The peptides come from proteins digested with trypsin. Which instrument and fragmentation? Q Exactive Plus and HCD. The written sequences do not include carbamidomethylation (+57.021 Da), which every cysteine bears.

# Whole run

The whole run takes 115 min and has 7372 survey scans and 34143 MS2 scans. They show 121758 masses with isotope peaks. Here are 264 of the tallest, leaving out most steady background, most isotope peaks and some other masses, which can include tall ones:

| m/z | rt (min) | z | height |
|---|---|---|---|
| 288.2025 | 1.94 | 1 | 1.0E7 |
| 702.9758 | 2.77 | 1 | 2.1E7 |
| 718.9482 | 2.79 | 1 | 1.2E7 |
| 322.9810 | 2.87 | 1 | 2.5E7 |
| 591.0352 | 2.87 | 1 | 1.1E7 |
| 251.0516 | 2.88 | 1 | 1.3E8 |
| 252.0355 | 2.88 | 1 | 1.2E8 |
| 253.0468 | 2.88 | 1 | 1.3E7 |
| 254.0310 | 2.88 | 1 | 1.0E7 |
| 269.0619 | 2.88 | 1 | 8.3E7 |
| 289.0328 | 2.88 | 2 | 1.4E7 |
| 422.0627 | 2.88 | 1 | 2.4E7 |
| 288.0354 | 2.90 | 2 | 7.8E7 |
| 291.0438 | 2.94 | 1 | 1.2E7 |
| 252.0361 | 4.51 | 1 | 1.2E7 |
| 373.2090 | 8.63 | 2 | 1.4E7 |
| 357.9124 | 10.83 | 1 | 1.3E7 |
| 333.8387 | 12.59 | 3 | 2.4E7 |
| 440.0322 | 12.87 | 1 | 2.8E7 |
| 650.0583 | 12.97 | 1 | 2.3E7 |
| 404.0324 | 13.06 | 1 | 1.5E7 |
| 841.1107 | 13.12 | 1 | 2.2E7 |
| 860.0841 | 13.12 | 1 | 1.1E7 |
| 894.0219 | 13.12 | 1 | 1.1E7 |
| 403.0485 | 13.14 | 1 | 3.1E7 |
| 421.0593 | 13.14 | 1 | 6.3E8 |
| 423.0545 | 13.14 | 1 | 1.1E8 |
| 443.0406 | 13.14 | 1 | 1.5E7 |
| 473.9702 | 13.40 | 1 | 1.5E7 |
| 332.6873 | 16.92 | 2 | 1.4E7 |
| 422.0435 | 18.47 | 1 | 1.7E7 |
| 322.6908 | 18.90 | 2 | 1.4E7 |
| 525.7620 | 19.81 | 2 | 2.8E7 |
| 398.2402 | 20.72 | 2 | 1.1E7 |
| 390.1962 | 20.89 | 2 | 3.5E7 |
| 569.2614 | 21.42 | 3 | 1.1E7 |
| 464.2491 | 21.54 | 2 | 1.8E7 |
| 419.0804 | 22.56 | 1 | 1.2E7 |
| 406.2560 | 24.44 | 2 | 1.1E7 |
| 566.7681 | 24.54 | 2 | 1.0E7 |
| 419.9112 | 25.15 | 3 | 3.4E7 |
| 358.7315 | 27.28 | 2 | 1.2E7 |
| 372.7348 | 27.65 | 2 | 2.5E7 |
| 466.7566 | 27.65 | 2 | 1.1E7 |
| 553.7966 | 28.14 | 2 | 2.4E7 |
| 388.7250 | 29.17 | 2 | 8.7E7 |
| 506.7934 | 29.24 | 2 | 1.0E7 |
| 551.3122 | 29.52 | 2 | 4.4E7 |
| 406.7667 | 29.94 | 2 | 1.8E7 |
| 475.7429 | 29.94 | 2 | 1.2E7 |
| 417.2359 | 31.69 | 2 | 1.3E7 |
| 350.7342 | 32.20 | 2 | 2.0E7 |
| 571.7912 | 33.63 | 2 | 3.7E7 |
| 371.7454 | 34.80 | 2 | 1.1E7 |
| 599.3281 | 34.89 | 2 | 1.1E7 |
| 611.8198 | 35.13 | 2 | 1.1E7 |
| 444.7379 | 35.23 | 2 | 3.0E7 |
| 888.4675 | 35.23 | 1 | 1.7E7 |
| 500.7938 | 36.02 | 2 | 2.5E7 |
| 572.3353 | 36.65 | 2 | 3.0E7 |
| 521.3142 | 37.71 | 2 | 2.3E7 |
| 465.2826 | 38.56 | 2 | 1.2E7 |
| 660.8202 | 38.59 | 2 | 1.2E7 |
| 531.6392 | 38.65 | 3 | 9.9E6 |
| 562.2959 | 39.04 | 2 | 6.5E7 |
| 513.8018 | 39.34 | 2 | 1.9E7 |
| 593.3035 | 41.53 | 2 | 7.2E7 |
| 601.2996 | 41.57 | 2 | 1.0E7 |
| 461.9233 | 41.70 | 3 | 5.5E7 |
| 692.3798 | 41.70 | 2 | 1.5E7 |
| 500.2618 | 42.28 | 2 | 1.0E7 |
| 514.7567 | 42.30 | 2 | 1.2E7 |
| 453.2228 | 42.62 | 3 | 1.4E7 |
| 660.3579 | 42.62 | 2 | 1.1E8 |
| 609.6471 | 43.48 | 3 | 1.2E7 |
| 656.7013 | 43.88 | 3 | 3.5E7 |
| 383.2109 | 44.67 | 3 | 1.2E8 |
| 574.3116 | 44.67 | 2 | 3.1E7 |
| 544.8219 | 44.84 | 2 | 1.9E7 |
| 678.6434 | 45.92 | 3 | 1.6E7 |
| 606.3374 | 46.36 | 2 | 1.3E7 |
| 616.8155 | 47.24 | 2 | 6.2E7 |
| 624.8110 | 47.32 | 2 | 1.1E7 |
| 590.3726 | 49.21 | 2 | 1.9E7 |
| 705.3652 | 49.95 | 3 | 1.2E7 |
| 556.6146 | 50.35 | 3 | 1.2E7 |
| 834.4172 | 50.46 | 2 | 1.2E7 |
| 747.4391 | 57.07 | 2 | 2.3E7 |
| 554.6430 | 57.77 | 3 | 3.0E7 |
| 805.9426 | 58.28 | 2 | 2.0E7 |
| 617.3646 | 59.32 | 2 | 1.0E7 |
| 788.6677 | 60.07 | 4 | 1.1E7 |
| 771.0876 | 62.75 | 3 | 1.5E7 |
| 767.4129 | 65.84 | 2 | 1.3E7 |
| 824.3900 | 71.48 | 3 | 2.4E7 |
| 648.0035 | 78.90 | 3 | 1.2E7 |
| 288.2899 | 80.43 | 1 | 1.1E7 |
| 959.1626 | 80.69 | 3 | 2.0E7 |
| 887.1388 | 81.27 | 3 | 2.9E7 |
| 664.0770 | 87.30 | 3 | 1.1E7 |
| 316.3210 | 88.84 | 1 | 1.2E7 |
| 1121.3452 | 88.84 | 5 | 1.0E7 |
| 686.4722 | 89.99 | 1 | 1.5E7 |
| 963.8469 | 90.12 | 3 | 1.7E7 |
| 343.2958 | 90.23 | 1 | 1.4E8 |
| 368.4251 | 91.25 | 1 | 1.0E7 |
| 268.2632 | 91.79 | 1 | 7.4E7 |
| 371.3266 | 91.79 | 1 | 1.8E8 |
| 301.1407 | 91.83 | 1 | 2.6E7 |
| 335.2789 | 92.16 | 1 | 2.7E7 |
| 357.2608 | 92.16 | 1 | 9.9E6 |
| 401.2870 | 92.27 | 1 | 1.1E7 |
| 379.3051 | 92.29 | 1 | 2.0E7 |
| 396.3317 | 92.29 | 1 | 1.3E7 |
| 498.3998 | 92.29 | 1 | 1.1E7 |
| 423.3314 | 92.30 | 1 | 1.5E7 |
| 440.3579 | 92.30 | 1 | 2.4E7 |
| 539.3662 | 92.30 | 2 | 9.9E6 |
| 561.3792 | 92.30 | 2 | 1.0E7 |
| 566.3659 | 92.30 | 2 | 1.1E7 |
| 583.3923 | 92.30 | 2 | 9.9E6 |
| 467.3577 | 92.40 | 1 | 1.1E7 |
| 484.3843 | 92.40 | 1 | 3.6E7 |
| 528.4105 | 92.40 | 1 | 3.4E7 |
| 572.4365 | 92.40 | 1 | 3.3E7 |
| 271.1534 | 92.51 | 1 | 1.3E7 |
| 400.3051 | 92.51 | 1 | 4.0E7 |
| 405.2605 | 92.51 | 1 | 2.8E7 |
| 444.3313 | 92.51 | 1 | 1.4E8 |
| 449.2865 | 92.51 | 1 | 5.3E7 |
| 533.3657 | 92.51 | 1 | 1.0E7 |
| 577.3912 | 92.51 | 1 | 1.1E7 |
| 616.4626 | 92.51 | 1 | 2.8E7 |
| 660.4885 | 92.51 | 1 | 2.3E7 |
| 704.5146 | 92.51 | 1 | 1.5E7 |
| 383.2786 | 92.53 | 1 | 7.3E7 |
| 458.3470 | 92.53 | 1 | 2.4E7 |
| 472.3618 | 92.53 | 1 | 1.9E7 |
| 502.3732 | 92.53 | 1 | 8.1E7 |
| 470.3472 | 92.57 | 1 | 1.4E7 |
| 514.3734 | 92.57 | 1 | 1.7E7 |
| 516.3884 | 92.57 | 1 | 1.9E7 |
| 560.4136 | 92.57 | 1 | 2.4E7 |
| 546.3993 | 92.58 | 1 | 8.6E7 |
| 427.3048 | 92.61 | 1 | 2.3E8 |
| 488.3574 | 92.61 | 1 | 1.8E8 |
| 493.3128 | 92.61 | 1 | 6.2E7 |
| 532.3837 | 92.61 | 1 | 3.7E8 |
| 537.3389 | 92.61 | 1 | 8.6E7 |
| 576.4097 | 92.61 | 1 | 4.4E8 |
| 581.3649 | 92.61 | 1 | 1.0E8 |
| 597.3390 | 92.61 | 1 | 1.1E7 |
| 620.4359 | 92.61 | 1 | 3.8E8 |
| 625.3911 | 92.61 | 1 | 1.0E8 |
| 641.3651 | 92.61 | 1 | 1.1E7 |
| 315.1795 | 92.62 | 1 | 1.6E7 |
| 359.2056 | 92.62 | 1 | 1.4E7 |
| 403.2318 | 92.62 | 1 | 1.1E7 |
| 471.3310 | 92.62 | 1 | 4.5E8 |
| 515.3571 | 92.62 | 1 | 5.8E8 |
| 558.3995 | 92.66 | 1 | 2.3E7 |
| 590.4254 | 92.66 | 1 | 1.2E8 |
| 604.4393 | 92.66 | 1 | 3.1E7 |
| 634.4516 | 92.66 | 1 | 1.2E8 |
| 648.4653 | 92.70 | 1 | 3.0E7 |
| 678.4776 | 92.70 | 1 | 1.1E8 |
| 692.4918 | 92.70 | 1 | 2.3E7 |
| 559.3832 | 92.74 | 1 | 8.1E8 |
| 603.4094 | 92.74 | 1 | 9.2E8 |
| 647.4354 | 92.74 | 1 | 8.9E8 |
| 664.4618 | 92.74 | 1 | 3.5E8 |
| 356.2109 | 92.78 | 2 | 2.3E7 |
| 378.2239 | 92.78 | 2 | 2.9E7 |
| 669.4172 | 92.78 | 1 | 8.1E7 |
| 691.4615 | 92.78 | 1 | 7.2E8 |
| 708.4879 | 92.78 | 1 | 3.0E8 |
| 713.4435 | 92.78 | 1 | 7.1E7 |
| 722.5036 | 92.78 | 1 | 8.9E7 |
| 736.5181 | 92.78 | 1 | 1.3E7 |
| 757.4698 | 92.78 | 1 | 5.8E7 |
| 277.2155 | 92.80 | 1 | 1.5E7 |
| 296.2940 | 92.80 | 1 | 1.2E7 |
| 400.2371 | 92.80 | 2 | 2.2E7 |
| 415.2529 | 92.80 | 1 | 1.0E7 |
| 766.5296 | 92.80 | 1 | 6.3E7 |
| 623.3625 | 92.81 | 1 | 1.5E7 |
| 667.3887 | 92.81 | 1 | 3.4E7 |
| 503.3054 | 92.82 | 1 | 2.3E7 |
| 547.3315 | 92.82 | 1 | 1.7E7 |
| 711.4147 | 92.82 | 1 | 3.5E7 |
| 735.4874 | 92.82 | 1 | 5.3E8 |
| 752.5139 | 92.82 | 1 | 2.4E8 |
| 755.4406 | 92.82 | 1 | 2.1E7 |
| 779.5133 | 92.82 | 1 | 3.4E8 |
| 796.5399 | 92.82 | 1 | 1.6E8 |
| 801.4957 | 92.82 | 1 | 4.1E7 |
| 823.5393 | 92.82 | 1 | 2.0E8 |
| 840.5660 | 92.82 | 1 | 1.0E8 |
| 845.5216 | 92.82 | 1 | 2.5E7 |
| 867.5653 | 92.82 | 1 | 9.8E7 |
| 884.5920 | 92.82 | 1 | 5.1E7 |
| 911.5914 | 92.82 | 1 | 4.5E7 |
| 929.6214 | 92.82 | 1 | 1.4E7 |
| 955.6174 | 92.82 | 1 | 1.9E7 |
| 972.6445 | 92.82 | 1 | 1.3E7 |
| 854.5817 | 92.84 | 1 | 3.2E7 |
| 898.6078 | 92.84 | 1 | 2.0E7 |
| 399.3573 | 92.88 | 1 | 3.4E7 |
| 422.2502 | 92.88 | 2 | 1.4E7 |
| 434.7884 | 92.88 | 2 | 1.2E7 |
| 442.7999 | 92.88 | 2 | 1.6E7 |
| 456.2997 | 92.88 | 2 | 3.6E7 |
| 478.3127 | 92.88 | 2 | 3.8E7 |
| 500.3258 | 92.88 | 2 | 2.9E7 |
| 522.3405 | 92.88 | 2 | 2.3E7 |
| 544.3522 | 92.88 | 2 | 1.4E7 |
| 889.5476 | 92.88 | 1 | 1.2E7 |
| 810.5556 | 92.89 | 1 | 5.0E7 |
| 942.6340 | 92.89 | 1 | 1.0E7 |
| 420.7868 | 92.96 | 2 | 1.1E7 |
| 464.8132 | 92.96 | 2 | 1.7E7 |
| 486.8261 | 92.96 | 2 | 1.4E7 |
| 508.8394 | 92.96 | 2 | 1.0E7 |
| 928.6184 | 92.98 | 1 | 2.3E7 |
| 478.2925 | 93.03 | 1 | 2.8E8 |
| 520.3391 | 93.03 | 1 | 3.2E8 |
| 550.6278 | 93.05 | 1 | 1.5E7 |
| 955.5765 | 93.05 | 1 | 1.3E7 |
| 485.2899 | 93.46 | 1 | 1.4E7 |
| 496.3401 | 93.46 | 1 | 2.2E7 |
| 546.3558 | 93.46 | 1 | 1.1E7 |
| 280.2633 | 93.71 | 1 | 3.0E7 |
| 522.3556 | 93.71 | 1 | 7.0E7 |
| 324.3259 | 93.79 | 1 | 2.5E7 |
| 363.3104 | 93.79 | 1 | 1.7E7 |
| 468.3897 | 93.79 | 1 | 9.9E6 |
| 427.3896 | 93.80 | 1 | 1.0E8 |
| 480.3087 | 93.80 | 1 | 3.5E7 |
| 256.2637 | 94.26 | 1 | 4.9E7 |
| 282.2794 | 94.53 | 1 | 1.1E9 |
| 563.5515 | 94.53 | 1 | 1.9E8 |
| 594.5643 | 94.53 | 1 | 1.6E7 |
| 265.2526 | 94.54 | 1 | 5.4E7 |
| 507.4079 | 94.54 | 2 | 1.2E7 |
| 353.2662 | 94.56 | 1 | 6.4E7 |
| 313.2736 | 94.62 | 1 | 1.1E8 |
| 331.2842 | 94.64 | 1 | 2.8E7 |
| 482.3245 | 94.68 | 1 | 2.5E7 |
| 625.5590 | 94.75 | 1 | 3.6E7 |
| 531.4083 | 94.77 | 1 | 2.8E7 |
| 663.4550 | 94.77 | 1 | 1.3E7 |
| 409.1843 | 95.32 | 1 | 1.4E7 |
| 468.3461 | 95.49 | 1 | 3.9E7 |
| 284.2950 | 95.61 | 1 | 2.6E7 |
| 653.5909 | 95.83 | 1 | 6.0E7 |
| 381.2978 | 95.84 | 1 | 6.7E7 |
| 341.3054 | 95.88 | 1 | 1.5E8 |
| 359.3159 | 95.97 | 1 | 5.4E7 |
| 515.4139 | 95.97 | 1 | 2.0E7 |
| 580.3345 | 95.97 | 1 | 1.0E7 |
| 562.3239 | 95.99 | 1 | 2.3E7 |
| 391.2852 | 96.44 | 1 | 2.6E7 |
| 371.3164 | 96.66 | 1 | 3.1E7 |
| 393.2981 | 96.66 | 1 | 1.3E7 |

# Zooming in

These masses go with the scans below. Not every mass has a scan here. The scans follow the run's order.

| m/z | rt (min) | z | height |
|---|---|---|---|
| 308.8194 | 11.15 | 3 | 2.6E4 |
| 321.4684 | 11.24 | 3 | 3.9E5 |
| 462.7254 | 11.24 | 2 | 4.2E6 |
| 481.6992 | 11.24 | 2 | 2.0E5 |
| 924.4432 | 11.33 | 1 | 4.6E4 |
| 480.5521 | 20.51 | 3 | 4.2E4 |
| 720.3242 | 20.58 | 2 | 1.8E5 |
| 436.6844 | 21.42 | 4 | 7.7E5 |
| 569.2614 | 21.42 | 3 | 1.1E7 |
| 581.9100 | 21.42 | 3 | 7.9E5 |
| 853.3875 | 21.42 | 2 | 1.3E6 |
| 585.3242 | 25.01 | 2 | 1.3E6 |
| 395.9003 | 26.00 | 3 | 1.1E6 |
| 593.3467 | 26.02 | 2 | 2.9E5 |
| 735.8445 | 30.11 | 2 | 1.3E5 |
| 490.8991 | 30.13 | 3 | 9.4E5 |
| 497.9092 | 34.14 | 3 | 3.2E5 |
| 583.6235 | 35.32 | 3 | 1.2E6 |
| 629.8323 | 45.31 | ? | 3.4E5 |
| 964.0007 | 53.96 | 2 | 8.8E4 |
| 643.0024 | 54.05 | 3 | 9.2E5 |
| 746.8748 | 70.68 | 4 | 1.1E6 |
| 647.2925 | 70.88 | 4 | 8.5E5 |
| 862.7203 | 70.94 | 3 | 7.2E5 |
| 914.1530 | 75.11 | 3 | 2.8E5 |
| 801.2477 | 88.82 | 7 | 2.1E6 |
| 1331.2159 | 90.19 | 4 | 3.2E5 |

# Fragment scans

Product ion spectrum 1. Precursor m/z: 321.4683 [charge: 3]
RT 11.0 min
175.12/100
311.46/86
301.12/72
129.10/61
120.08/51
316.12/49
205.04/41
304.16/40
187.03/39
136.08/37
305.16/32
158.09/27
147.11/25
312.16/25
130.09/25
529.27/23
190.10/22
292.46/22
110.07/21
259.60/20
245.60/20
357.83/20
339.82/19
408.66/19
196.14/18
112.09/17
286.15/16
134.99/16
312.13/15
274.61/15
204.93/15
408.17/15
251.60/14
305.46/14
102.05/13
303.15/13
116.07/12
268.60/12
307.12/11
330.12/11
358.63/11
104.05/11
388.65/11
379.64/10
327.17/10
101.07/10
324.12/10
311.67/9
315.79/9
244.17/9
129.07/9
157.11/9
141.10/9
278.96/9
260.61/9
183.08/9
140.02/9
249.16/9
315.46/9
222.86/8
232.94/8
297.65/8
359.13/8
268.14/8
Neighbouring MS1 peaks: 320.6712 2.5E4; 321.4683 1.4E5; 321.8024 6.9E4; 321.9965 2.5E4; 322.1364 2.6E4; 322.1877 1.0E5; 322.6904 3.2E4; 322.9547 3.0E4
Peak assignments:
102.05 → immonium E
112.09 → immonium R-NH3
136.08 → immonium Y
157.11 → y1-H2O
158.09 → y1-NH3
175.12 → y1
286.15 → y2-H2O
292.46 → y7(3+)
304.16 → y2
307.12 → y5(2+)
315.46 → p-H2O(3+)
315.79 → p-NH3(3+)
379.64 → y6-H2O(2+)
388.65 → y6(2+)
Shortlist:
#1 SVYAAEER with a calcium ion in place of two protons (+37.947 Da); the site is not settled	highly likely, 90%

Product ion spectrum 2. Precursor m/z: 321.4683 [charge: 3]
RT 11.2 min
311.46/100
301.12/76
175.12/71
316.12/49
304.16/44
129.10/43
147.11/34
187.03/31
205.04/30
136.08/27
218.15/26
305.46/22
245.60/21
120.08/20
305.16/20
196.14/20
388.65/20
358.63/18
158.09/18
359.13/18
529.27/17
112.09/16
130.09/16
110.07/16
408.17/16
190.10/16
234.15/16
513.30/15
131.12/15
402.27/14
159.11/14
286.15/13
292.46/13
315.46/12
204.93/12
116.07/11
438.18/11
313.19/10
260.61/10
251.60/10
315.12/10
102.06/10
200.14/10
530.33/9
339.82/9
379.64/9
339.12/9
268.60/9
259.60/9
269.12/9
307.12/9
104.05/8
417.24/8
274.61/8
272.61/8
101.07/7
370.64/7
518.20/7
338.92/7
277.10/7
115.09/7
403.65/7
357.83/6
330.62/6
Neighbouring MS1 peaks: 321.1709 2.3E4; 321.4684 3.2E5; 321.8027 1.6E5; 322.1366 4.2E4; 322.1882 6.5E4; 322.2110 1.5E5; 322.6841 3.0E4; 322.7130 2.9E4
Same precursor as scan 1 and at about the same time. The peaks in common include that scan's y1, y2, y5(2+), y6(2+) and y7(3+).
Peak assignments:
102.06 → immonium E
112.09 → immonium R-NH3
136.08 → immonium Y
158.09 → y1-NH3
159.11 → a2
175.12 → y1
286.15 → y2-H2O
292.46 → y7(3+)
304.16 → y2
307.12 → y5(2+)
315.46 → p-H2O(3+)
379.64 → y6-H2O(2+)
388.65 → y6(2+)
438.18 → y7(2+)
Shortlist:
#1 SVYAAEER, carrying a calcium ion in place of two protons (+37.947 Da) at an undetermined site	highly likely, 90%

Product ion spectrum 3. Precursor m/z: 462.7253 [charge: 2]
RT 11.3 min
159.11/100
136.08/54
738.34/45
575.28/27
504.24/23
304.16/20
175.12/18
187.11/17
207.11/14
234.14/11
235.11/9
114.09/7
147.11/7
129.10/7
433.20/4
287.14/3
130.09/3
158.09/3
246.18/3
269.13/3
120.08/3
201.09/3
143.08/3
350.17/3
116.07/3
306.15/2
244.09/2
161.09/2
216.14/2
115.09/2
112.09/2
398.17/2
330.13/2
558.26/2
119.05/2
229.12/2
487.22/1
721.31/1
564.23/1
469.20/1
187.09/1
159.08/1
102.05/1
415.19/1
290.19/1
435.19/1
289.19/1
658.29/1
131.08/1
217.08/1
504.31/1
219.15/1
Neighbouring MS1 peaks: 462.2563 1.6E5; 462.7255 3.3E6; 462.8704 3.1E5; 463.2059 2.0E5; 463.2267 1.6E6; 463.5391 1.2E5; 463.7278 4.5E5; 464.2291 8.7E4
Peak assignments:
102.05 → immonium E
112.09 → immonium R-NH3
115.09 → internal-AA-CO
136.08 → immonium Y
143.08 → internal-AA
158.09 → y1-NH3
159.11 → a2
175.12 → y1
187.11 → b2
201.09 → internal-AE
207.11 → internal-YA-CO
235.11 → internal-YA
287.14 → y2-NH3
304.16 → y2
306.15 → internal-YAA
330.13 → internal-AEE
350.17 → b3
415.19 → y3-H2O
433.20 → y3
435.19 → internal-YAAE
487.22 → y4-NH3
504.24 → y4
558.26 → y5-NH3
575.28 → y5
721.31 → y6-NH3
738.34 → y6
Shortlist:
#1 SVYAAEER	almost certain, 99%

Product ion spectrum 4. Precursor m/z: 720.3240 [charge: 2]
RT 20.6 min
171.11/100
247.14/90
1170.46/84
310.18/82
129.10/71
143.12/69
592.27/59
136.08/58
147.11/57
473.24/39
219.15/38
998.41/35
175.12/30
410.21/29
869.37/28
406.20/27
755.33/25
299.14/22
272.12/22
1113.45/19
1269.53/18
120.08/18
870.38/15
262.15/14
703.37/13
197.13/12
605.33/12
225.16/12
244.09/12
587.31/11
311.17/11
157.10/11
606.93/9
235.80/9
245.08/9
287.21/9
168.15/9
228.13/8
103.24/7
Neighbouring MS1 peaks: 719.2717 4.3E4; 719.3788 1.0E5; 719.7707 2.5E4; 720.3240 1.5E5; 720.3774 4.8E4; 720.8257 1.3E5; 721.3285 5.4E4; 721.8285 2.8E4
Peak assignments:
129.10 → internal-VG-CO
136.08 → immonium Y
143.12 → a2
157.10 → internal-VG
171.11 → b2
175.12 → y1
228.13 → internal-AVG
244.09 → internal-EN
245.08 → internal-DE
262.15 → y2
272.12 → internal-VGD
406.20 → y4
592.27 → y6
755.33 → y7
869.37 → y8
998.41 → y9
1113.45 → y10
1170.46 → y11
1269.53 → y12
Shortlist:
#1 VAVGDENYGEGSSR	almost certain, 99%

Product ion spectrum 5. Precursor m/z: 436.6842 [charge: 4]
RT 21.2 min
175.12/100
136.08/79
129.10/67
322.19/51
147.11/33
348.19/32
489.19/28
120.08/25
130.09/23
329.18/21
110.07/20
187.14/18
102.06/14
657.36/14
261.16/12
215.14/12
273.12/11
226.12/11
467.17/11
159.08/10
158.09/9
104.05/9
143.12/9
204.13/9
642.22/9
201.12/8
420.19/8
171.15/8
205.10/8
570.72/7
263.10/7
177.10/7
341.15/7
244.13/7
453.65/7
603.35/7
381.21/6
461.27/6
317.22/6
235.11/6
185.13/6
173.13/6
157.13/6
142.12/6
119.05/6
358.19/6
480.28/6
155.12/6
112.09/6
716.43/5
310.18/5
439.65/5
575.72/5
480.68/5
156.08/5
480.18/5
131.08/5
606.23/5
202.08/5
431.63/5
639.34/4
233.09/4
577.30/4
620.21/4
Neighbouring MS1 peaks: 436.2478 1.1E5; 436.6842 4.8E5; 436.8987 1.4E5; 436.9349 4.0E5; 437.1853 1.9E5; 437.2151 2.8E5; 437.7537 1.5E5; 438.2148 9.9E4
Peak assignments:
102.06 → immonium E
110.07 → immonium H
129.10 → y1-H2O
130.09 → y1-NH3
131.08 → y2(2+)
136.08 → immonium Y
147.11 → y1
159.08 → a2
244.13 → y2-NH3
261.16 → y2
348.19 → y3
453.65 → b9(2+)
461.27 → y4
642.22 → b12(2+)
Shortlist:
#1 GEHTEAEGGVYDISNK and a calcium ion in place of two protons (+37.947 Da), position not fixed by the fragments	less likely, 35%

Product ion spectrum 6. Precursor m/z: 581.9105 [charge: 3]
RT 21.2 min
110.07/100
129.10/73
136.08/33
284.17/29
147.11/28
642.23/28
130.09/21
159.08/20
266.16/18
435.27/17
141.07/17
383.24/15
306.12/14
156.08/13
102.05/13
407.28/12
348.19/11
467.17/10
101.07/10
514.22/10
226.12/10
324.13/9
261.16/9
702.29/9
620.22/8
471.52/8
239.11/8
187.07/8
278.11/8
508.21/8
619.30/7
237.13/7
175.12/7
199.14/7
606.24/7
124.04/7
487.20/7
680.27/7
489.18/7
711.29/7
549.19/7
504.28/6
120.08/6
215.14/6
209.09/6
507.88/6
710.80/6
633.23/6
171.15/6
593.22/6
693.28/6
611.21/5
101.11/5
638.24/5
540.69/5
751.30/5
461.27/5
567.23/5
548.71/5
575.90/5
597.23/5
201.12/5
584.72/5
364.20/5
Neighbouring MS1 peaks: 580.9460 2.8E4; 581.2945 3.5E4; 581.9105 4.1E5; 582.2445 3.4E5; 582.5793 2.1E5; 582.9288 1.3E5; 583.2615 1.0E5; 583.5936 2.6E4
Peak assignments:
101.11 → immonium K
102.05 → immonium E
110.07 → immonium H
129.10 → y1-H2O
130.09 → y1-NH3
136.08 → immonium Y
147.11 → y1
159.08 → a2
187.07 → b2
201.12 → internal-IS
239.11 → internal-HT
261.16 → y2
306.12 → b3-H2O
324.13 → b3
348.19 → y3
461.27 → y4
575.90 → p-H2O(3+)
584.72 → b11(2+)
633.23 → b12-H2O(2+)
642.23 → b12(2+)
702.29 → y13-NH3(2+)
710.80 → y13(2+)
Shortlist:
#1 GEHTEAEGGVYDISNK and a calcium ion in place of two protons (+37.947 Da), position not fixed by the fragments	about even, 40%

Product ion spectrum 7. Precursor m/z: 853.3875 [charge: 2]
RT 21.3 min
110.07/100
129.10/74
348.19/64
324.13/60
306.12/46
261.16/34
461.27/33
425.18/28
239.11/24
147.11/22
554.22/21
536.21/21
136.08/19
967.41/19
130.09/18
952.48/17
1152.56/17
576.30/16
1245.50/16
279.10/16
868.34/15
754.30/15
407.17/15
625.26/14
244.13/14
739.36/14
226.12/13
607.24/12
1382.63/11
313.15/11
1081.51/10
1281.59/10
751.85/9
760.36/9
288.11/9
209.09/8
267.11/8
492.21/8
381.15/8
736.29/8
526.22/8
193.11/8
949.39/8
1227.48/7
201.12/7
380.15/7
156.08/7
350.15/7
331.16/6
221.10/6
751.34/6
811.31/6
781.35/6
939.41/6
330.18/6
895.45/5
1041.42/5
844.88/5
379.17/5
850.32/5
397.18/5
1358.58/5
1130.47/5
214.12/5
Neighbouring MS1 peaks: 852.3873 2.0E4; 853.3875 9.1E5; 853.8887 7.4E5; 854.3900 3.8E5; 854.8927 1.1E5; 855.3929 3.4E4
Peak assignments:
110.07 → immonium H
129.10 → y1-H2O
130.09 → y1-NH3
136.08 → immonium Y
147.11 → y1
201.12 → internal-IS
214.12 → internal-GGV
221.10 → internal-HT-H2O
239.11 → internal-HT
244.13 → y2-NH3
261.16 → y2
267.11 → internal-EH
279.10 → internal-YD
306.12 → b3-H2O
324.13 → b3
330.18 → y3-H2O
331.16 → y3-NH3
348.19 → y3
397.18 → a4
407.17 → b4-H2O
425.18 → b4
461.27 → y4
526.22 → a5
536.21 → b5-H2O
554.22 → b5
576.30 → y5
607.24 → b6-H2O
625.26 → b6
736.29 → b7-H2O
739.36 → y6
751.34 → y14-H2O(2+)
754.30 → b7
760.36 → y14(2+)
811.31 → b8
844.88 → p-NH3(2+)
850.32 → b9-H2O
868.34 → b9
895.45 → y8
939.41 → a10
949.39 → b10-H2O
952.48 → y9
967.41 → b10
1081.51 → y10
1130.47 → b11
1152.56 → y11
1227.48 → b12-H2O
1245.50 → b12
1281.59 → y12
1358.58 → b13
1382.63 → y13
Shortlist:
#1 GEHTEAEGGVYDISNK	almost certain, 99%

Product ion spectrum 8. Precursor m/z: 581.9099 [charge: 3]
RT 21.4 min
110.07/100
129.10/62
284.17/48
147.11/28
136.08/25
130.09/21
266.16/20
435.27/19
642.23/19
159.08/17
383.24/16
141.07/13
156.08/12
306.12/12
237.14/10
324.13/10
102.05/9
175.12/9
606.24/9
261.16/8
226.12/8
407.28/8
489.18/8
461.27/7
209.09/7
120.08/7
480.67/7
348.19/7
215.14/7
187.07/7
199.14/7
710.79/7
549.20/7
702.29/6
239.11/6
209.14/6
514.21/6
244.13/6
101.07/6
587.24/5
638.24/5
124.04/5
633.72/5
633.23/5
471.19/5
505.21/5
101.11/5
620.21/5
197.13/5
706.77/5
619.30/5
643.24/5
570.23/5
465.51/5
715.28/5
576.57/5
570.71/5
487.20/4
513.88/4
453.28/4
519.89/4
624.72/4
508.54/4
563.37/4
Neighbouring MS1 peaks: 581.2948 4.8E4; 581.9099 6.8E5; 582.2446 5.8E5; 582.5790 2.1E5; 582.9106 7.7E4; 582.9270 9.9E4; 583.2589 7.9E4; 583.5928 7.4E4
Peak assignments:
101.11 → immonium K
102.05 → immonium E
110.07 → immonium H
129.10 → y1-H2O
130.09 → y1-NH3
136.08 → immonium Y
147.11 → y1
159.08 → a2
187.07 → b2
239.11 → internal-HT
244.13 → y2-NH3
261.16 → y2
306.12 → b3-H2O
324.13 → b3
348.19 → y3
461.27 → y4
487.20 → y9-NH3(2+)
519.89 → y14(3+)
587.24 → y11-NH3(2+)
633.23 → b12-H2O(2+)
633.72 → b12-H2O(2+) 13C
642.23 → b12(2+)
702.29 → y13-NH3(2+)
710.79 → y13(2+)
Shortlist:
#1 GEHTEAEGGVYDISNK with a calcium ion in place of two protons (+37.947 Da) (unlocalised)	about even, 40%

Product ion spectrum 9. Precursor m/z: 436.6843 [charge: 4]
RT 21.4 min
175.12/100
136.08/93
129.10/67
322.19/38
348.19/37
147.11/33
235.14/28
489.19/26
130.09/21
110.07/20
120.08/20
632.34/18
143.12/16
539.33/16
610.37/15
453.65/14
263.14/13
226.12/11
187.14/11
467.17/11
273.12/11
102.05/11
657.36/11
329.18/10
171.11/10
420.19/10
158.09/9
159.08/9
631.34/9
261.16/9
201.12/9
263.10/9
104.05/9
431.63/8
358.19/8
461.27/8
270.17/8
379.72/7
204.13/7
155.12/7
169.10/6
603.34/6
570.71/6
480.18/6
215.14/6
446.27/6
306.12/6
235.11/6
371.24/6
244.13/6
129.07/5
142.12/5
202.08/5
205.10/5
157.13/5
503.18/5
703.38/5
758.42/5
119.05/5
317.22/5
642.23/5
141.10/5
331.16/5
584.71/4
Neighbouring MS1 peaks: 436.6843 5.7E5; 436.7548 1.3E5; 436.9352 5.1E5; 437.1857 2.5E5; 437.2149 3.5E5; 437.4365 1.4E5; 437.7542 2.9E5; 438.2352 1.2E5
Peak assignments:
102.05 → immonium E
110.07 → immonium H
129.10 → y1-H2O
130.09 → y1-NH3
136.08 → immonium Y
147.11 → y1
159.08 → a2
244.13 → y2-NH3
261.16 → y2
306.12 → b3-H2O
331.16 → y3-NH3
348.19 → y3
453.65 → b9(2+)
461.27 → y4
503.18 → b10(2+)
584.71 → b11(2+)
642.23 → b12(2+)
Shortlist:
#1 GEHTEAEGGVYDISNK, carrying a calcium ion in place of two protons (+37.947 Da) at an undetermined site	about even, 40%

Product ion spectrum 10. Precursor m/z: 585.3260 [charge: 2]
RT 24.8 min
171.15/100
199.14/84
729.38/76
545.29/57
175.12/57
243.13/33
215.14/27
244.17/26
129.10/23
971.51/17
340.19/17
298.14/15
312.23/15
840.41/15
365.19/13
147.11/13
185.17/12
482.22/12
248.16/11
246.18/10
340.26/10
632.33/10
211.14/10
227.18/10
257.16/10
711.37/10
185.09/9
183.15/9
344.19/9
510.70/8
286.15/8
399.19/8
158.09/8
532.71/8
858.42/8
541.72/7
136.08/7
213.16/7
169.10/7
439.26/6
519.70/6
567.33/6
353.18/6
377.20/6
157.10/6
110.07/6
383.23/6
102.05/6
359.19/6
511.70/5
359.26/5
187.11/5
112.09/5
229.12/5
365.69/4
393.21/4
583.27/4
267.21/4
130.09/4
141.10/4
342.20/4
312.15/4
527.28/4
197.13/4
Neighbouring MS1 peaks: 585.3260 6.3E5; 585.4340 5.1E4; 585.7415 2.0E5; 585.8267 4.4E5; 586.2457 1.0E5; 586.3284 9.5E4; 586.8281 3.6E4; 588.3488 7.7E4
Peak assignments:
102.05 → immonium E
129.10 → y1-H2O
130.09 → y1-NH3
141.10 → internal-PA-CO
147.11 → y1
157.10 → internal-PS-CO
169.10 → internal-PA
171.15 → a2
185.09 → internal-PS
185.17 → internal-VI-CO
199.14 → b2
213.16 → internal-VI
215.14 → internal-IE-CO
243.13 → internal-IE
248.16 → y2
298.14 → internal-PAE
312.23 → b3
340.19 → internal-IEP
342.20 → internal-VIE
353.18 → internal-PSPA
359.19 → y3-H2O
377.20 → y3
399.19 → internal-PAET
439.26 → internal-VIEP
482.22 → internal-PSPAE
527.28 → y5-H2O
545.29 → y5
583.27 → internal-PSPAET
632.33 → y6
711.37 → y7-H2O
729.38 → y7
840.41 → y8-H2O
858.42 → y8
971.51 → y9
Shortlist:
#1 VVIEPSPAETK	almost certain, 99%

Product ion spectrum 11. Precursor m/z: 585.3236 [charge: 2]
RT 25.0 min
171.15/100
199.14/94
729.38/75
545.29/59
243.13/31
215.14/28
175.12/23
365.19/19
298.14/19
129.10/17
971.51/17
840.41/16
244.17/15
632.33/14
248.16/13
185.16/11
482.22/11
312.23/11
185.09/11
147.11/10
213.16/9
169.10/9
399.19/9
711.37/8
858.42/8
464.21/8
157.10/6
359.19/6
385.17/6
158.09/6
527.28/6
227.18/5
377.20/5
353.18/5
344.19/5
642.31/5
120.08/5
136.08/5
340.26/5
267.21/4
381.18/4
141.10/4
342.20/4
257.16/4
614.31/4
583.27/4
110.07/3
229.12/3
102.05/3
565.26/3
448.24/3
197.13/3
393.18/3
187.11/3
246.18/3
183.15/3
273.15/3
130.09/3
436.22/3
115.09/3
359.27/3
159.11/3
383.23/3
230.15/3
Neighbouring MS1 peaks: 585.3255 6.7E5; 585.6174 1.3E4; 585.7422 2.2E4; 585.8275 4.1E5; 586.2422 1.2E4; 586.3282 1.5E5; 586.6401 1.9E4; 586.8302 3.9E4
The same precursor as scan 10 and at about the same time. Shared peaks include that scan's y1, y2, y3, y5, y6, y7, y8 and y9.
Peak assignments:
102.05 → immonium E
129.10 → y1-H2O
130.09 → y1-NH3
141.10 → internal-PA-CO
147.11 → y1
157.10 → internal-PS-CO
169.10 → internal-PA
171.15 → a2
185.09 → internal-PS
185.16 → internal-VI-CO
199.14 → b2
213.16 → internal-VI
215.14 → internal-IE-CO
230.15 → y2-H2O
243.13 → internal-IE
248.16 → y2
273.15 → y5(2+)
298.14 → internal-PAE
312.23 → b3
342.20 → internal-VIE
353.18 → internal-PSPA
359.19 → y3-H2O
365.19 → y7(2+)
377.20 → y3
385.17 → internal-SPAE
399.19 → internal-PAET
448.24 → y4
482.22 → internal-PSPAE
527.28 → y5-H2O
545.29 → y5
583.27 → internal-PSPAET
614.31 → y6-H2O
632.33 → y6
711.37 → y7-H2O
729.38 → y7
840.41 → y8-H2O
858.42 → y8
971.51 → y9
Shortlist:
#1 VVIEPSPAETK	almost certain, 99%

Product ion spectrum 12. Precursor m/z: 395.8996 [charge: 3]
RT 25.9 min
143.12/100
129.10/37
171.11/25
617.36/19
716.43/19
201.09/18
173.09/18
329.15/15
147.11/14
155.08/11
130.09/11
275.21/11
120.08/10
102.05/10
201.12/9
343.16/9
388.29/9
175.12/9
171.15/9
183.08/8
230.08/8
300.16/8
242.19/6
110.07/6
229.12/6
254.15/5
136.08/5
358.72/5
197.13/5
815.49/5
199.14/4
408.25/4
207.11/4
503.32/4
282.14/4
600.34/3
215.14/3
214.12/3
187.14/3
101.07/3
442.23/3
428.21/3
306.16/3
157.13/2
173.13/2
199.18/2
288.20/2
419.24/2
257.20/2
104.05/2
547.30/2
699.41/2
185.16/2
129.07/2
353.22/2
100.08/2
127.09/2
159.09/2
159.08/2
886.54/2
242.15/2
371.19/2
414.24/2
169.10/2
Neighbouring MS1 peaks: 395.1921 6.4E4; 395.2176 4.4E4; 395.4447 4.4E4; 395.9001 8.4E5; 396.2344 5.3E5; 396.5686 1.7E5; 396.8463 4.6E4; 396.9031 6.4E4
Peak assignments:
102.05 → immonium E
129.10 → y1-H2O
130.09 → y1-NH3
143.12 → a2
147.11 → y1
171.11 → b2
171.15 → internal-VV-CO
173.09 → internal-EA-CO
183.08 → internal-EA-H2O
199.14 → internal-VV
201.09 → internal-EA
201.12 → internal-VE-CO
214.12 → internal-VN
229.12 → internal-VE
230.08 → internal-ND
242.19 → internal-LK
257.20 → y2-H2O
275.21 → y2
282.14 → b3-H2O
300.16 → b3
329.15 → internal-VND
343.16 → internal-NDL
358.72 → y6(2+)
371.19 → b4
388.29 → y3
408.25 → y7(2+)
428.21 → internal-VVND
442.23 → internal-VNDL
503.32 → y4
600.34 → y5-NH3
617.36 → y5
699.41 → y6-NH3
716.43 → y6
815.49 → y7
886.54 → y8
Shortlist:
#1 AVEAVVNDLKK	almost certain, 99%

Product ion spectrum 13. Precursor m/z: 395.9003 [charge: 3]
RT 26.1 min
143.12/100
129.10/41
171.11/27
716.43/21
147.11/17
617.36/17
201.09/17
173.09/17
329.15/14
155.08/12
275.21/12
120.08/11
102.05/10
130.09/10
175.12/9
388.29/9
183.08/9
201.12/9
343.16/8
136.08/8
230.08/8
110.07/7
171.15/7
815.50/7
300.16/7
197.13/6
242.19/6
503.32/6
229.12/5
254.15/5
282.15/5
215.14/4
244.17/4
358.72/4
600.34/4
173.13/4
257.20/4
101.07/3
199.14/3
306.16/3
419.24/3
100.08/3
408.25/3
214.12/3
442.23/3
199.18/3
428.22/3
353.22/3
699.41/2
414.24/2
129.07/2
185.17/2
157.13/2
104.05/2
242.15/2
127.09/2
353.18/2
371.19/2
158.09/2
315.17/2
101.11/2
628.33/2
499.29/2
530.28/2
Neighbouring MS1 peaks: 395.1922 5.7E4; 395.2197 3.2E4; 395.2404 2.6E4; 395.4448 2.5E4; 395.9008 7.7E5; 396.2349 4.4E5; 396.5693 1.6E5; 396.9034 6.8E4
Same precursor as scan 12 and at about the same time. Recurring here: that scan's y2, y3, y4, y5, y6, y6(2+), y7 and y7(2+).
Peak assignments:
101.11 → immonium K
102.05 → immonium E
129.10 → y1-H2O
130.09 → y1-NH3
143.12 → a2
147.11 → y1
171.11 → b2
171.15 → internal-VV-CO
173.09 → internal-EA-CO
183.08 → internal-EA-H2O
199.14 → internal-VV
201.09 → internal-EA
201.12 → internal-VE-CO
214.12 → internal-VN
229.12 → internal-VE
230.08 → internal-ND
242.19 → internal-LK
257.20 → y2-H2O
275.21 → y2
282.15 → b3-H2O
300.16 → b3
329.15 → internal-VND
343.16 → internal-NDL
353.18 → b4-H2O
358.72 → y6(2+)
371.19 → b4
388.29 → y3
408.25 → y7(2+)
428.22 → internal-VVND
442.23 → internal-VNDL
499.29 → y9-H2O(2+)
503.32 → y4
600.34 → y5-NH3
617.36 → y5
699.41 → y6-NH3
716.43 → y6
815.50 → y7
Shortlist:
#1 AVEAVVNDLKK	almost certain, 99%

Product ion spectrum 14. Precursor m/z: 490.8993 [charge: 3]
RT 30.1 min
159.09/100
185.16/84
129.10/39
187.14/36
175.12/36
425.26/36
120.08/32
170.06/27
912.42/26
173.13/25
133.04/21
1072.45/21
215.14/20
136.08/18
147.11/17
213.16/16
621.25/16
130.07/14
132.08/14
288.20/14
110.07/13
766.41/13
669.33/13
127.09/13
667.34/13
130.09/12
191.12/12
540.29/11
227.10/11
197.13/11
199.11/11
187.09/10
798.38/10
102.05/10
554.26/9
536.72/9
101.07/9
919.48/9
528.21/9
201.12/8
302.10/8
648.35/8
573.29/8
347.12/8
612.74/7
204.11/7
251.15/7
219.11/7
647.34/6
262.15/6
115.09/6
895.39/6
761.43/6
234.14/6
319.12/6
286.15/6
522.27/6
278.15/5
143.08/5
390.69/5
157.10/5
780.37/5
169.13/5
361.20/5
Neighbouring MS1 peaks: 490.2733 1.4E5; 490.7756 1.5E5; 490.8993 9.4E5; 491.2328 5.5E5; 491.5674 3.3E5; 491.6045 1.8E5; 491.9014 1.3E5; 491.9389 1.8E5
Peak assignments:
102.05 → immonium E
110.07 → immonium H
133.04 → immonium C(cam)
159.09 → immonium W
175.12 → y1
185.16 → a2
213.16 → b2
251.15 → internal-HL
286.15 → internal-VW
288.20 → y2
319.12 → internal-WC-CO
347.12 → internal-WC
390.69 → y6-H2O(2+)
425.26 → y3
528.21 → y8-NH3(2+)
536.72 → y8(2+)
540.29 → y4
621.25 → y9-NH3(2+)
669.33 → y5
780.37 → y6-H2O
798.38 → y6
895.39 → y7-NH3
912.42 → y7
1072.45 → y8
Shortlist:
#1 LVWCNEEDHLR	highly likely, 85%
#2 LVWCNEEDHIR	less likely, 15%

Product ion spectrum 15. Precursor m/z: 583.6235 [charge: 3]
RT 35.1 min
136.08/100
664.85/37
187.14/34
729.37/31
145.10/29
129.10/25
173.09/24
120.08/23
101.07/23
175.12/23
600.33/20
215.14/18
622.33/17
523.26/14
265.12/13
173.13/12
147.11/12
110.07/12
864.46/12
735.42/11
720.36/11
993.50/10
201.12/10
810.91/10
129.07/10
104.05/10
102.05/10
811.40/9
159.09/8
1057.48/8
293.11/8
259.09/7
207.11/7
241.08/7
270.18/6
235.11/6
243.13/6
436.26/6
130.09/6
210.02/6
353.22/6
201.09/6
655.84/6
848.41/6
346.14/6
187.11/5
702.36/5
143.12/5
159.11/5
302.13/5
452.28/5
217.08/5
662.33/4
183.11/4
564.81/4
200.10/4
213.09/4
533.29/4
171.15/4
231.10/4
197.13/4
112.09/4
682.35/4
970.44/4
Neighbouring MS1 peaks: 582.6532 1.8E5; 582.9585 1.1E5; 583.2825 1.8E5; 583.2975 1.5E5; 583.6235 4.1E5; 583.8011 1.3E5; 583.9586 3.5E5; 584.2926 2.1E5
Peak assignments: nothing assigned
Shortlist: not identified

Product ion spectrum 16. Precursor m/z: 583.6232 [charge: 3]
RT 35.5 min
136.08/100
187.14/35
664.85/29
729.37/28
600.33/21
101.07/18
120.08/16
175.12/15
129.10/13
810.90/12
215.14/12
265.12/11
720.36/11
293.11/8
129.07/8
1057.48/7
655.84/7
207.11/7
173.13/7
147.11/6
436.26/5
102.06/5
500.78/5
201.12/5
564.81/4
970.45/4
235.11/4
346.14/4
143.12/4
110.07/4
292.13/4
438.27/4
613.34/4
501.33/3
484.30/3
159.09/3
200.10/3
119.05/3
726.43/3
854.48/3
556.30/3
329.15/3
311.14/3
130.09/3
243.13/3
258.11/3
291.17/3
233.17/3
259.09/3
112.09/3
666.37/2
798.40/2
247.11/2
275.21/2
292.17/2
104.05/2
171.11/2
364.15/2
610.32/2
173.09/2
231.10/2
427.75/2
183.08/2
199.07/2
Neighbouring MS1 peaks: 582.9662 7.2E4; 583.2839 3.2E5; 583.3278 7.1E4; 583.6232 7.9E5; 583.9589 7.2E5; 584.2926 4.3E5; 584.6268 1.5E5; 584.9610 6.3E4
Peak assignments:
101.07 → a2
102.06 → immonium E
112.09 → immonium R-NH3
129.07 → b2
136.08 → immonium Y
143.12 → internal-AV-CO
171.11 → internal-AV
175.12 → y1
207.11 → internal-AY-CO
215.14 → internal-LE-CO
235.11 → internal-AY
243.13 → internal-LE
258.11 → internal-QE
265.12 → internal-YE-CO
292.13 → b3
293.11 → internal-YE
311.14 → internal-E(me)GQ-H2O
329.15 → internal-E(me)GQ
346.14 → internal-AYE-H2O
364.15 → internal-AYE
427.75 → y7-NH3(2+)
436.26 → y7(2+)
484.30 → y4-NH3
500.78 → y8(2+)
501.33 → y4
556.30 → y9-NH3(2+)
564.81 → y9(2+)
613.34 → y5-NH3
655.84 → y11-H2O(2+)
664.85 → y11(2+)
720.36 → y12-H2O(2+)
726.43 → y6-NH3
729.37 → y12(2+)
810.90 → y13(2+)
854.48 → y7-NH3
Shortlist:
#1 GAYEE(me)GQEQLEAVRR	less likely, 25%
#2 GAYEEGQE(me)QLEAVRR	less likely, 15%

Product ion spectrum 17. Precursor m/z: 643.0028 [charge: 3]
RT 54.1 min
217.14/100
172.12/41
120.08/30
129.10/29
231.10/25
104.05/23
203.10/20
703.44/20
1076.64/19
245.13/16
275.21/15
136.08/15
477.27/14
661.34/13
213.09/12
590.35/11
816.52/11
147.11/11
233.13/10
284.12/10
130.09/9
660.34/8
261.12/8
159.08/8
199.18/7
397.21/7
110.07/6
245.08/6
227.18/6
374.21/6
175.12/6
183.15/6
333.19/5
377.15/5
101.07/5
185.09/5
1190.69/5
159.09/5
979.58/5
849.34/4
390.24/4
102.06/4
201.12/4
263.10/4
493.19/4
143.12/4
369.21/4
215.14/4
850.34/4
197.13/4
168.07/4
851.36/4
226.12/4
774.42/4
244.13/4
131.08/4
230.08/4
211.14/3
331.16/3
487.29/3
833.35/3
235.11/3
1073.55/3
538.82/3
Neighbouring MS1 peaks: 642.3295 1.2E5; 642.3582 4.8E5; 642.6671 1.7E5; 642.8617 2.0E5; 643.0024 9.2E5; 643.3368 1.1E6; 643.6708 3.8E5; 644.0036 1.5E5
Peak assignments:
102.06 → immonium E
104.05 → immonium M
120.08 → immonium F
129.10 → y1-H2O
130.09 → y1-NH3
136.08 → immonium Y
147.11 → y1
197.13 → internal-IT-H2O
199.18 → internal-IL-CO
201.12 → internal-LS
203.10 → internal-TE-CO
213.09 → internal-TE-H2O
215.14 → internal-IT
217.14 → a2
227.18 → internal-IL
230.08 → internal-DN
231.10 → internal-TE
233.13 → internal-PY-CO
235.11 → internal-FD-CO
244.13 → internal-DK
245.13 → b2
261.12 → internal-PY
263.10 → internal-FD
275.21 → y2
331.16 → internal-SDK
374.21 → internal-PYI
377.15 → internal-FDN
390.24 → y3
477.27 → y4
487.29 → internal-PYIL
493.19 → internal-TEFD
538.82 → y9(2+)
590.35 → y5
703.44 → y6
816.52 → y7
833.35 → b7-H2O
851.36 → b7
979.58 → y8
1076.64 → y9
1190.69 → y10
Shortlist:
#1 MITEFDNPYILLSDKK	almost certain, 99%

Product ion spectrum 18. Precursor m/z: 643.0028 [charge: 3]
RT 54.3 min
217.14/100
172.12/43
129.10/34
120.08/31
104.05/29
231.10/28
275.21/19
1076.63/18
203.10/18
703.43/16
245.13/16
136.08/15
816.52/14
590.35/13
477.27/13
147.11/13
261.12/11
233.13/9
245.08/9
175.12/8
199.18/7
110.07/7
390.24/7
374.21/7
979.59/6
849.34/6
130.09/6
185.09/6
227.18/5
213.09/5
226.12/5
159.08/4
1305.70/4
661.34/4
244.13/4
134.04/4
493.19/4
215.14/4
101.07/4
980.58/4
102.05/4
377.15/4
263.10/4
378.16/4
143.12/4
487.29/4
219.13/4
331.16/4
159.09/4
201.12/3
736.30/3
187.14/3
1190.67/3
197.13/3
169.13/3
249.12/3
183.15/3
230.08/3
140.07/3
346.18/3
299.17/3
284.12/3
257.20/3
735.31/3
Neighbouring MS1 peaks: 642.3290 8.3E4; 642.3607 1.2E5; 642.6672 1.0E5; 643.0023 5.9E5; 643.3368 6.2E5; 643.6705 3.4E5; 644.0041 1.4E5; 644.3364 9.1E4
The same precursor as scan 17 and at about the same time. Recurring here: scan 17's y3, y4, y5, y6, y7, y8, y9 and y10.
Peak assignments:
102.05 → immonium E
104.05 → immonium M
120.08 → immonium F
129.10 → y1-H2O
130.09 → y1-NH3
136.08 → immonium Y
147.11 → y1
187.14 → internal-IT-CO
197.13 → internal-IT-H2O
199.18 → internal-IL-CO
201.12 → internal-LS
203.10 → internal-TE-CO
213.09 → internal-TE-H2O
215.14 → internal-IT
217.14 → a2
227.18 → internal-IL
230.08 → internal-DN
231.10 → internal-TE
233.13 → internal-PY-CO
244.13 → internal-DK
245.13 → b2
257.20 → y2-H2O
261.12 → internal-PY
263.10 → internal-FD
275.21 → y2
331.16 → internal-SDK
346.18 → b3
374.21 → internal-PYI
377.15 → internal-FDN
378.16 → internal-TEF
390.24 → y3
477.27 → y4
487.29 → internal-PYIL
493.19 → internal-TEFD
590.35 → y5
703.43 → y6
816.52 → y7
979.59 → y8
1076.63 → y9
1190.67 → y10
1305.70 → y11
Shortlist:
#1 MITEFDNPYILLSDKK	almost certain, 99%

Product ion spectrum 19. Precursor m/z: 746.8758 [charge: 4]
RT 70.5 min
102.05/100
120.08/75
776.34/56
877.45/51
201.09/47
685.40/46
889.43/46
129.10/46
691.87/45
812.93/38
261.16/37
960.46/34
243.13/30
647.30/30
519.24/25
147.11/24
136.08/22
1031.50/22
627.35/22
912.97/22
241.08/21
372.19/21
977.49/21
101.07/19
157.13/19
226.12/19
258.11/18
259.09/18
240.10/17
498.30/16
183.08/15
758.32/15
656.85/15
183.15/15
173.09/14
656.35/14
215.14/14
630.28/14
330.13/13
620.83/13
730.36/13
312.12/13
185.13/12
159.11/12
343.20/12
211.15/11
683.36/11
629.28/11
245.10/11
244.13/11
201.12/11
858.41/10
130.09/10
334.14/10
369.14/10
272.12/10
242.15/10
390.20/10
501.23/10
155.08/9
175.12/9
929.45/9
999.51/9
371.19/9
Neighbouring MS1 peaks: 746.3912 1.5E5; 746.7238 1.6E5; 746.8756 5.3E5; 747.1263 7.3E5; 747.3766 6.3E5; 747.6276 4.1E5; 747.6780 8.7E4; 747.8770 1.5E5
Peak assignments:
101.07 → immonium Q
102.05 → immonium E
129.10 → y1-H2O
130.09 → y1-NH3
147.11 → y1
157.13 → internal-AL-CO
173.09 → internal-AE-CO
183.08 → internal-AE-H2O
185.13 → internal-AL
201.09 → internal-AE
215.14 → internal-EL-CO
240.10 → internal-EQ-H2O
241.08 → internal-EE-H2O
242.15 → internal-LQ
243.13 → internal-EL
244.13 → y2-NH3
258.11 → internal-EQ
259.09 → internal-EE
261.16 → y2
272.12 → internal-AEA
312.12 → internal-EEA-H2O
330.13 → internal-EEA
371.19 → internal-ELQ
372.19 → y3-H2O
390.20 → y3
498.30 → b4
501.23 → y4-H2O
519.24 → y4
620.83 → b10(2+)
627.35 → b5
630.28 → y5-NH3
647.30 → y5
656.35 → b11(2+)
656.85 → b11(2+) 13C
691.87 → b12(2+)
776.34 → y6
812.93 → b14(2+)
877.45 → b15(2+)
889.43 → y7
912.97 → b16(2+)
960.46 → y8
977.49 → b17(2+)
999.51 → b8
1031.50 → y9
Shortlist:
#1 R(me)LE(me)AEKDELQAALEEAEAALEQEENK	more likely than not, 75%
#2 RLE(me)AE(me)KDELQAALEEAEAALEQEENK	less likely, 5%

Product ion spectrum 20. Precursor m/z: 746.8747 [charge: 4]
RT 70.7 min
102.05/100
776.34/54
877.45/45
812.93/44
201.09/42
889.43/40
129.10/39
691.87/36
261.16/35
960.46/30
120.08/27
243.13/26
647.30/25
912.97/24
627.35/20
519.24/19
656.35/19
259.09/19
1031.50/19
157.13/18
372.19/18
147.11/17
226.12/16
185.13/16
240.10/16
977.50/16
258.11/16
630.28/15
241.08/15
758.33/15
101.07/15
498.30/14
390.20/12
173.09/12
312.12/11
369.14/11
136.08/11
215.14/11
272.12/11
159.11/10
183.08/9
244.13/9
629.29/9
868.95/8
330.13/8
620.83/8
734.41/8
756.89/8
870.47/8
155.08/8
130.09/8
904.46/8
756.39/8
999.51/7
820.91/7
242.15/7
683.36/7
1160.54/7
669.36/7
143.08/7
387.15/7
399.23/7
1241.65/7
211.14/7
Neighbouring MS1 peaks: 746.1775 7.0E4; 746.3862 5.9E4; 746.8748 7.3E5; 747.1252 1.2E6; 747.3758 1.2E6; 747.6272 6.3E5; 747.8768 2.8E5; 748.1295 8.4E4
Peak assignments:
101.07 → immonium Q
102.05 → immonium E
129.10 → y1-H2O
130.09 → y1-NH3
143.08 → internal-AA
147.11 → y1
157.13 → internal-AL-CO
173.09 → internal-AE-CO
183.08 → internal-AE-H2O
185.13 → internal-AL
201.09 → internal-AE
215.14 → internal-EL-CO
240.10 → internal-EQ-H2O
241.08 → internal-EE-H2O
242.15 → internal-LQ
243.13 → internal-EL
244.13 → y2-NH3
258.11 → internal-EQ
259.09 → internal-EE
261.16 → y2
272.12 → internal-AEA
312.12 → internal-EEA-H2O
330.13 → internal-EEA
369.14 → internal-EQE-H2O
372.19 → y3-H2O
387.15 → internal-EQE
390.20 → y3
498.30 → b4
519.24 → y4
620.83 → b10(2+)
627.35 → b5
629.29 → y5-H2O
630.28 → y5-NH3
647.30 → y5
656.35 → b11(2+)
691.87 → b12(2+)
758.33 → y6-H2O
776.34 → y6
812.93 → b14(2+)
870.47 → b7
877.45 → b15(2+)
889.43 → y7
904.46 → b16-NH3(2+)
912.97 → b16(2+)
960.46 → y8
977.50 → b17(2+)
999.51 → b8
1031.50 → y9
1160.54 → y10
Shortlist:
#1 R(me)LE(me)AEKDELQAALEEAEAALEQEENK	more likely than not, 75%

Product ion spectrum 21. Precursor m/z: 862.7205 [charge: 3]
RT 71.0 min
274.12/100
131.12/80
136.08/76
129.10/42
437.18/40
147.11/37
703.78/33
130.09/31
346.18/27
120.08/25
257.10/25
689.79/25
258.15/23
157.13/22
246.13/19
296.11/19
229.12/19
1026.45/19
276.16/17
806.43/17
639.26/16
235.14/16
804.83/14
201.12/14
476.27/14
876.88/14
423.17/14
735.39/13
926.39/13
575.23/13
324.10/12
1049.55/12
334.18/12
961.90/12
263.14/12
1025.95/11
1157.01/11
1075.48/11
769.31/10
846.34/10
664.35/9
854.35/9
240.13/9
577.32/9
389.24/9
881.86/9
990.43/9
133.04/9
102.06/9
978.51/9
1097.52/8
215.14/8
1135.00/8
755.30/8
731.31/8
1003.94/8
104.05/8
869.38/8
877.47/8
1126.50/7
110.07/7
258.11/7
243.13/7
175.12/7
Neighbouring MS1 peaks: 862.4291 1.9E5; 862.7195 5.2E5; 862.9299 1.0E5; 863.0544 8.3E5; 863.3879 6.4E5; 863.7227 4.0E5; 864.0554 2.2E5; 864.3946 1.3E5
Peak assignments:
102.06 → immonium E
104.05 → immonium M
120.08 → immonium F
129.10 → y1-H2O
130.09 → y1-NH3
133.04 → immonium C(cam)
136.08 → immonium Y
147.11 → y1
201.12 → internal-SL
215.14 → internal-LE-CO
229.12 → internal-LD
235.14 → internal-YV-CO
243.13 → internal-LE
246.13 → a2
258.11 → internal-QE
258.15 → y2-H2O
263.14 → internal-YV
274.12 → b2
276.16 → y2
296.11 → internal-CY-CO
324.10 → internal-CY
334.18 → internal-YVA
389.24 → y3
423.17 → internal-CYV
437.18 → b3
476.27 → y4
577.32 → y5
664.35 → y6
735.39 → y7
806.43 → y8
877.47 → y9
978.51 → y10
990.43 → y18(2+)
1025.95 → y19(2+)
1026.45 → y19(2+) 13C
1049.55 → y11
1075.48 → y20(2+)
1157.01 → y21(2+)
Shortlist:
#1 LCYVALDFEQEMATAAASTSLEK, carrying a calcium ion in place of two protons (+37.947 Da) at an undetermined site	highly likely, 90%

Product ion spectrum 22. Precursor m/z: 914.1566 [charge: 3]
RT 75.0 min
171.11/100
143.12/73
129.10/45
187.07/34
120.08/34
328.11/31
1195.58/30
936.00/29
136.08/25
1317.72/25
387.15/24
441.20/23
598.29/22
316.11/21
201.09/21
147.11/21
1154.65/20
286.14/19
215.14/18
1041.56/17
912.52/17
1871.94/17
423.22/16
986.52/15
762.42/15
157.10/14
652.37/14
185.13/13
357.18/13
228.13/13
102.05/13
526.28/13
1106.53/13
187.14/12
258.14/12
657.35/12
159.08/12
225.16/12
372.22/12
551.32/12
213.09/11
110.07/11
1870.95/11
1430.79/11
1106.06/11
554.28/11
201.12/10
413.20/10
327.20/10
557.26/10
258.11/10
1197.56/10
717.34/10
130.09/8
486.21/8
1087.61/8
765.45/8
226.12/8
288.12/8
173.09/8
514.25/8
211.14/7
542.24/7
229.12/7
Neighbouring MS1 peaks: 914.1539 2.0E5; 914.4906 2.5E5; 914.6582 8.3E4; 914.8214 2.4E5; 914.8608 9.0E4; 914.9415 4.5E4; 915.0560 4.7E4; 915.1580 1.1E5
Peak assignments:
102.05 → immonium E
120.08 → immonium F
129.10 → y1-H2O
130.09 → y1-NH3
136.08 → immonium Y
143.12 → a2
147.11 → y1
157.10 → internal-VG
159.08 → internal-GE-CO
171.11 → b2
173.09 → internal-EA-CO
185.13 → internal-AL
187.07 → internal-GE
187.14 → internal-LT-CO
201.09 → internal-EA
201.12 → internal-DL-CO
213.09 → internal-PD
215.14 → internal-LT
229.12 → internal-DL
258.14 → y2-H2O
286.14 → internal-VGE
316.11 → internal-GEE
327.20 → b4
328.11 → internal-PDD
387.15 → internal-GEEA
423.22 → y3
441.20 → internal-PDDL
551.32 → y4
554.28 → internal-PDDLL
652.37 → y5
765.45 → y6
912.52 → y7
936.00 → y15(2+)
986.52 → y16(2+)
1041.56 → y8
1154.65 → y9
1197.56 → b12
1317.72 → y10
1430.79 → y11
Shortlist:
#1 AVVGEEALTPDDLLYLEFLTKFEK	highly likely, 90%

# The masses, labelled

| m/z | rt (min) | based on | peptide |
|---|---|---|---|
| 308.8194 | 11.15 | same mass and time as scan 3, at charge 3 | SVYAAEER |
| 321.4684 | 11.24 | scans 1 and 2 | SVYAAEER + a calcium ion in place of two protons (+37.947 Da) (site open) |
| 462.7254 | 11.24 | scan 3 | SVYAAEER |
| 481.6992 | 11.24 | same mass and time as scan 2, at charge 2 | SVYAAEER plus a calcium ion in place of two protons (+37.947 Da), site not determined |
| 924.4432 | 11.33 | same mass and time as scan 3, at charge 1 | SVYAAEER |
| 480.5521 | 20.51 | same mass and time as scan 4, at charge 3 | VAVGDENYGEGSSR |
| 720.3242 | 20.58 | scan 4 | VAVGDENYGEGSSR |
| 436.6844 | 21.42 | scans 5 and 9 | GEHTEAEGGVYDISNK + a calcium ion in place of two protons (+37.947 Da) (site open) (only a guess) |
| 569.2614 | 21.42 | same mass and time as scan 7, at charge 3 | GEHTEAEGGVYDISNK |
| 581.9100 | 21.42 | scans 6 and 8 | GEHTEAEGGVYDISNK with a calcium ion in place of two protons (+37.947 Da) (unlocalised) (only a guess) |
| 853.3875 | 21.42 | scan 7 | GEHTEAEGGVYDISNK |
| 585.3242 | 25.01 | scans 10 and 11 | VVIEPSPAETK |
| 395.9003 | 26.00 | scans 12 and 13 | AVEAVVNDLKK |
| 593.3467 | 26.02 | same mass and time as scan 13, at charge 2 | AVEAVVNDLKK |
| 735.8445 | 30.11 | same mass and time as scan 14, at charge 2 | LVWCNEEDHLR |
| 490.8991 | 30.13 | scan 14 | LVWCNEEDHLR |
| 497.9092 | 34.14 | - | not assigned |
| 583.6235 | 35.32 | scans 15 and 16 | GAYEE(me)GQEQLEAVRR (only a guess) |
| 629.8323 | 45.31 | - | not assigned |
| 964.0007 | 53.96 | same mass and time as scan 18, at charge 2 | MITEFDNPYILLSDKK |
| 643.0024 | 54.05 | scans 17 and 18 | MITEFDNPYILLSDKK |
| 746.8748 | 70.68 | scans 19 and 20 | R(me)LE(me)AEKDELQAALEEAEAALEQEENK (uncertain) |
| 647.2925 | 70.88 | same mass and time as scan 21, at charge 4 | LCYVALDFEQEMATAAASTSLEK + a calcium ion in place of two protons (+37.947 Da) (site open) |
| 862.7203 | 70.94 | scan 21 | LCYVALDFEQEMATAAASTSLEK with a calcium ion in place of two protons (+37.947 Da); the site is not settled |
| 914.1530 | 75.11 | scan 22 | AVVGEEALTPDDLLYLEFLTKFEK |
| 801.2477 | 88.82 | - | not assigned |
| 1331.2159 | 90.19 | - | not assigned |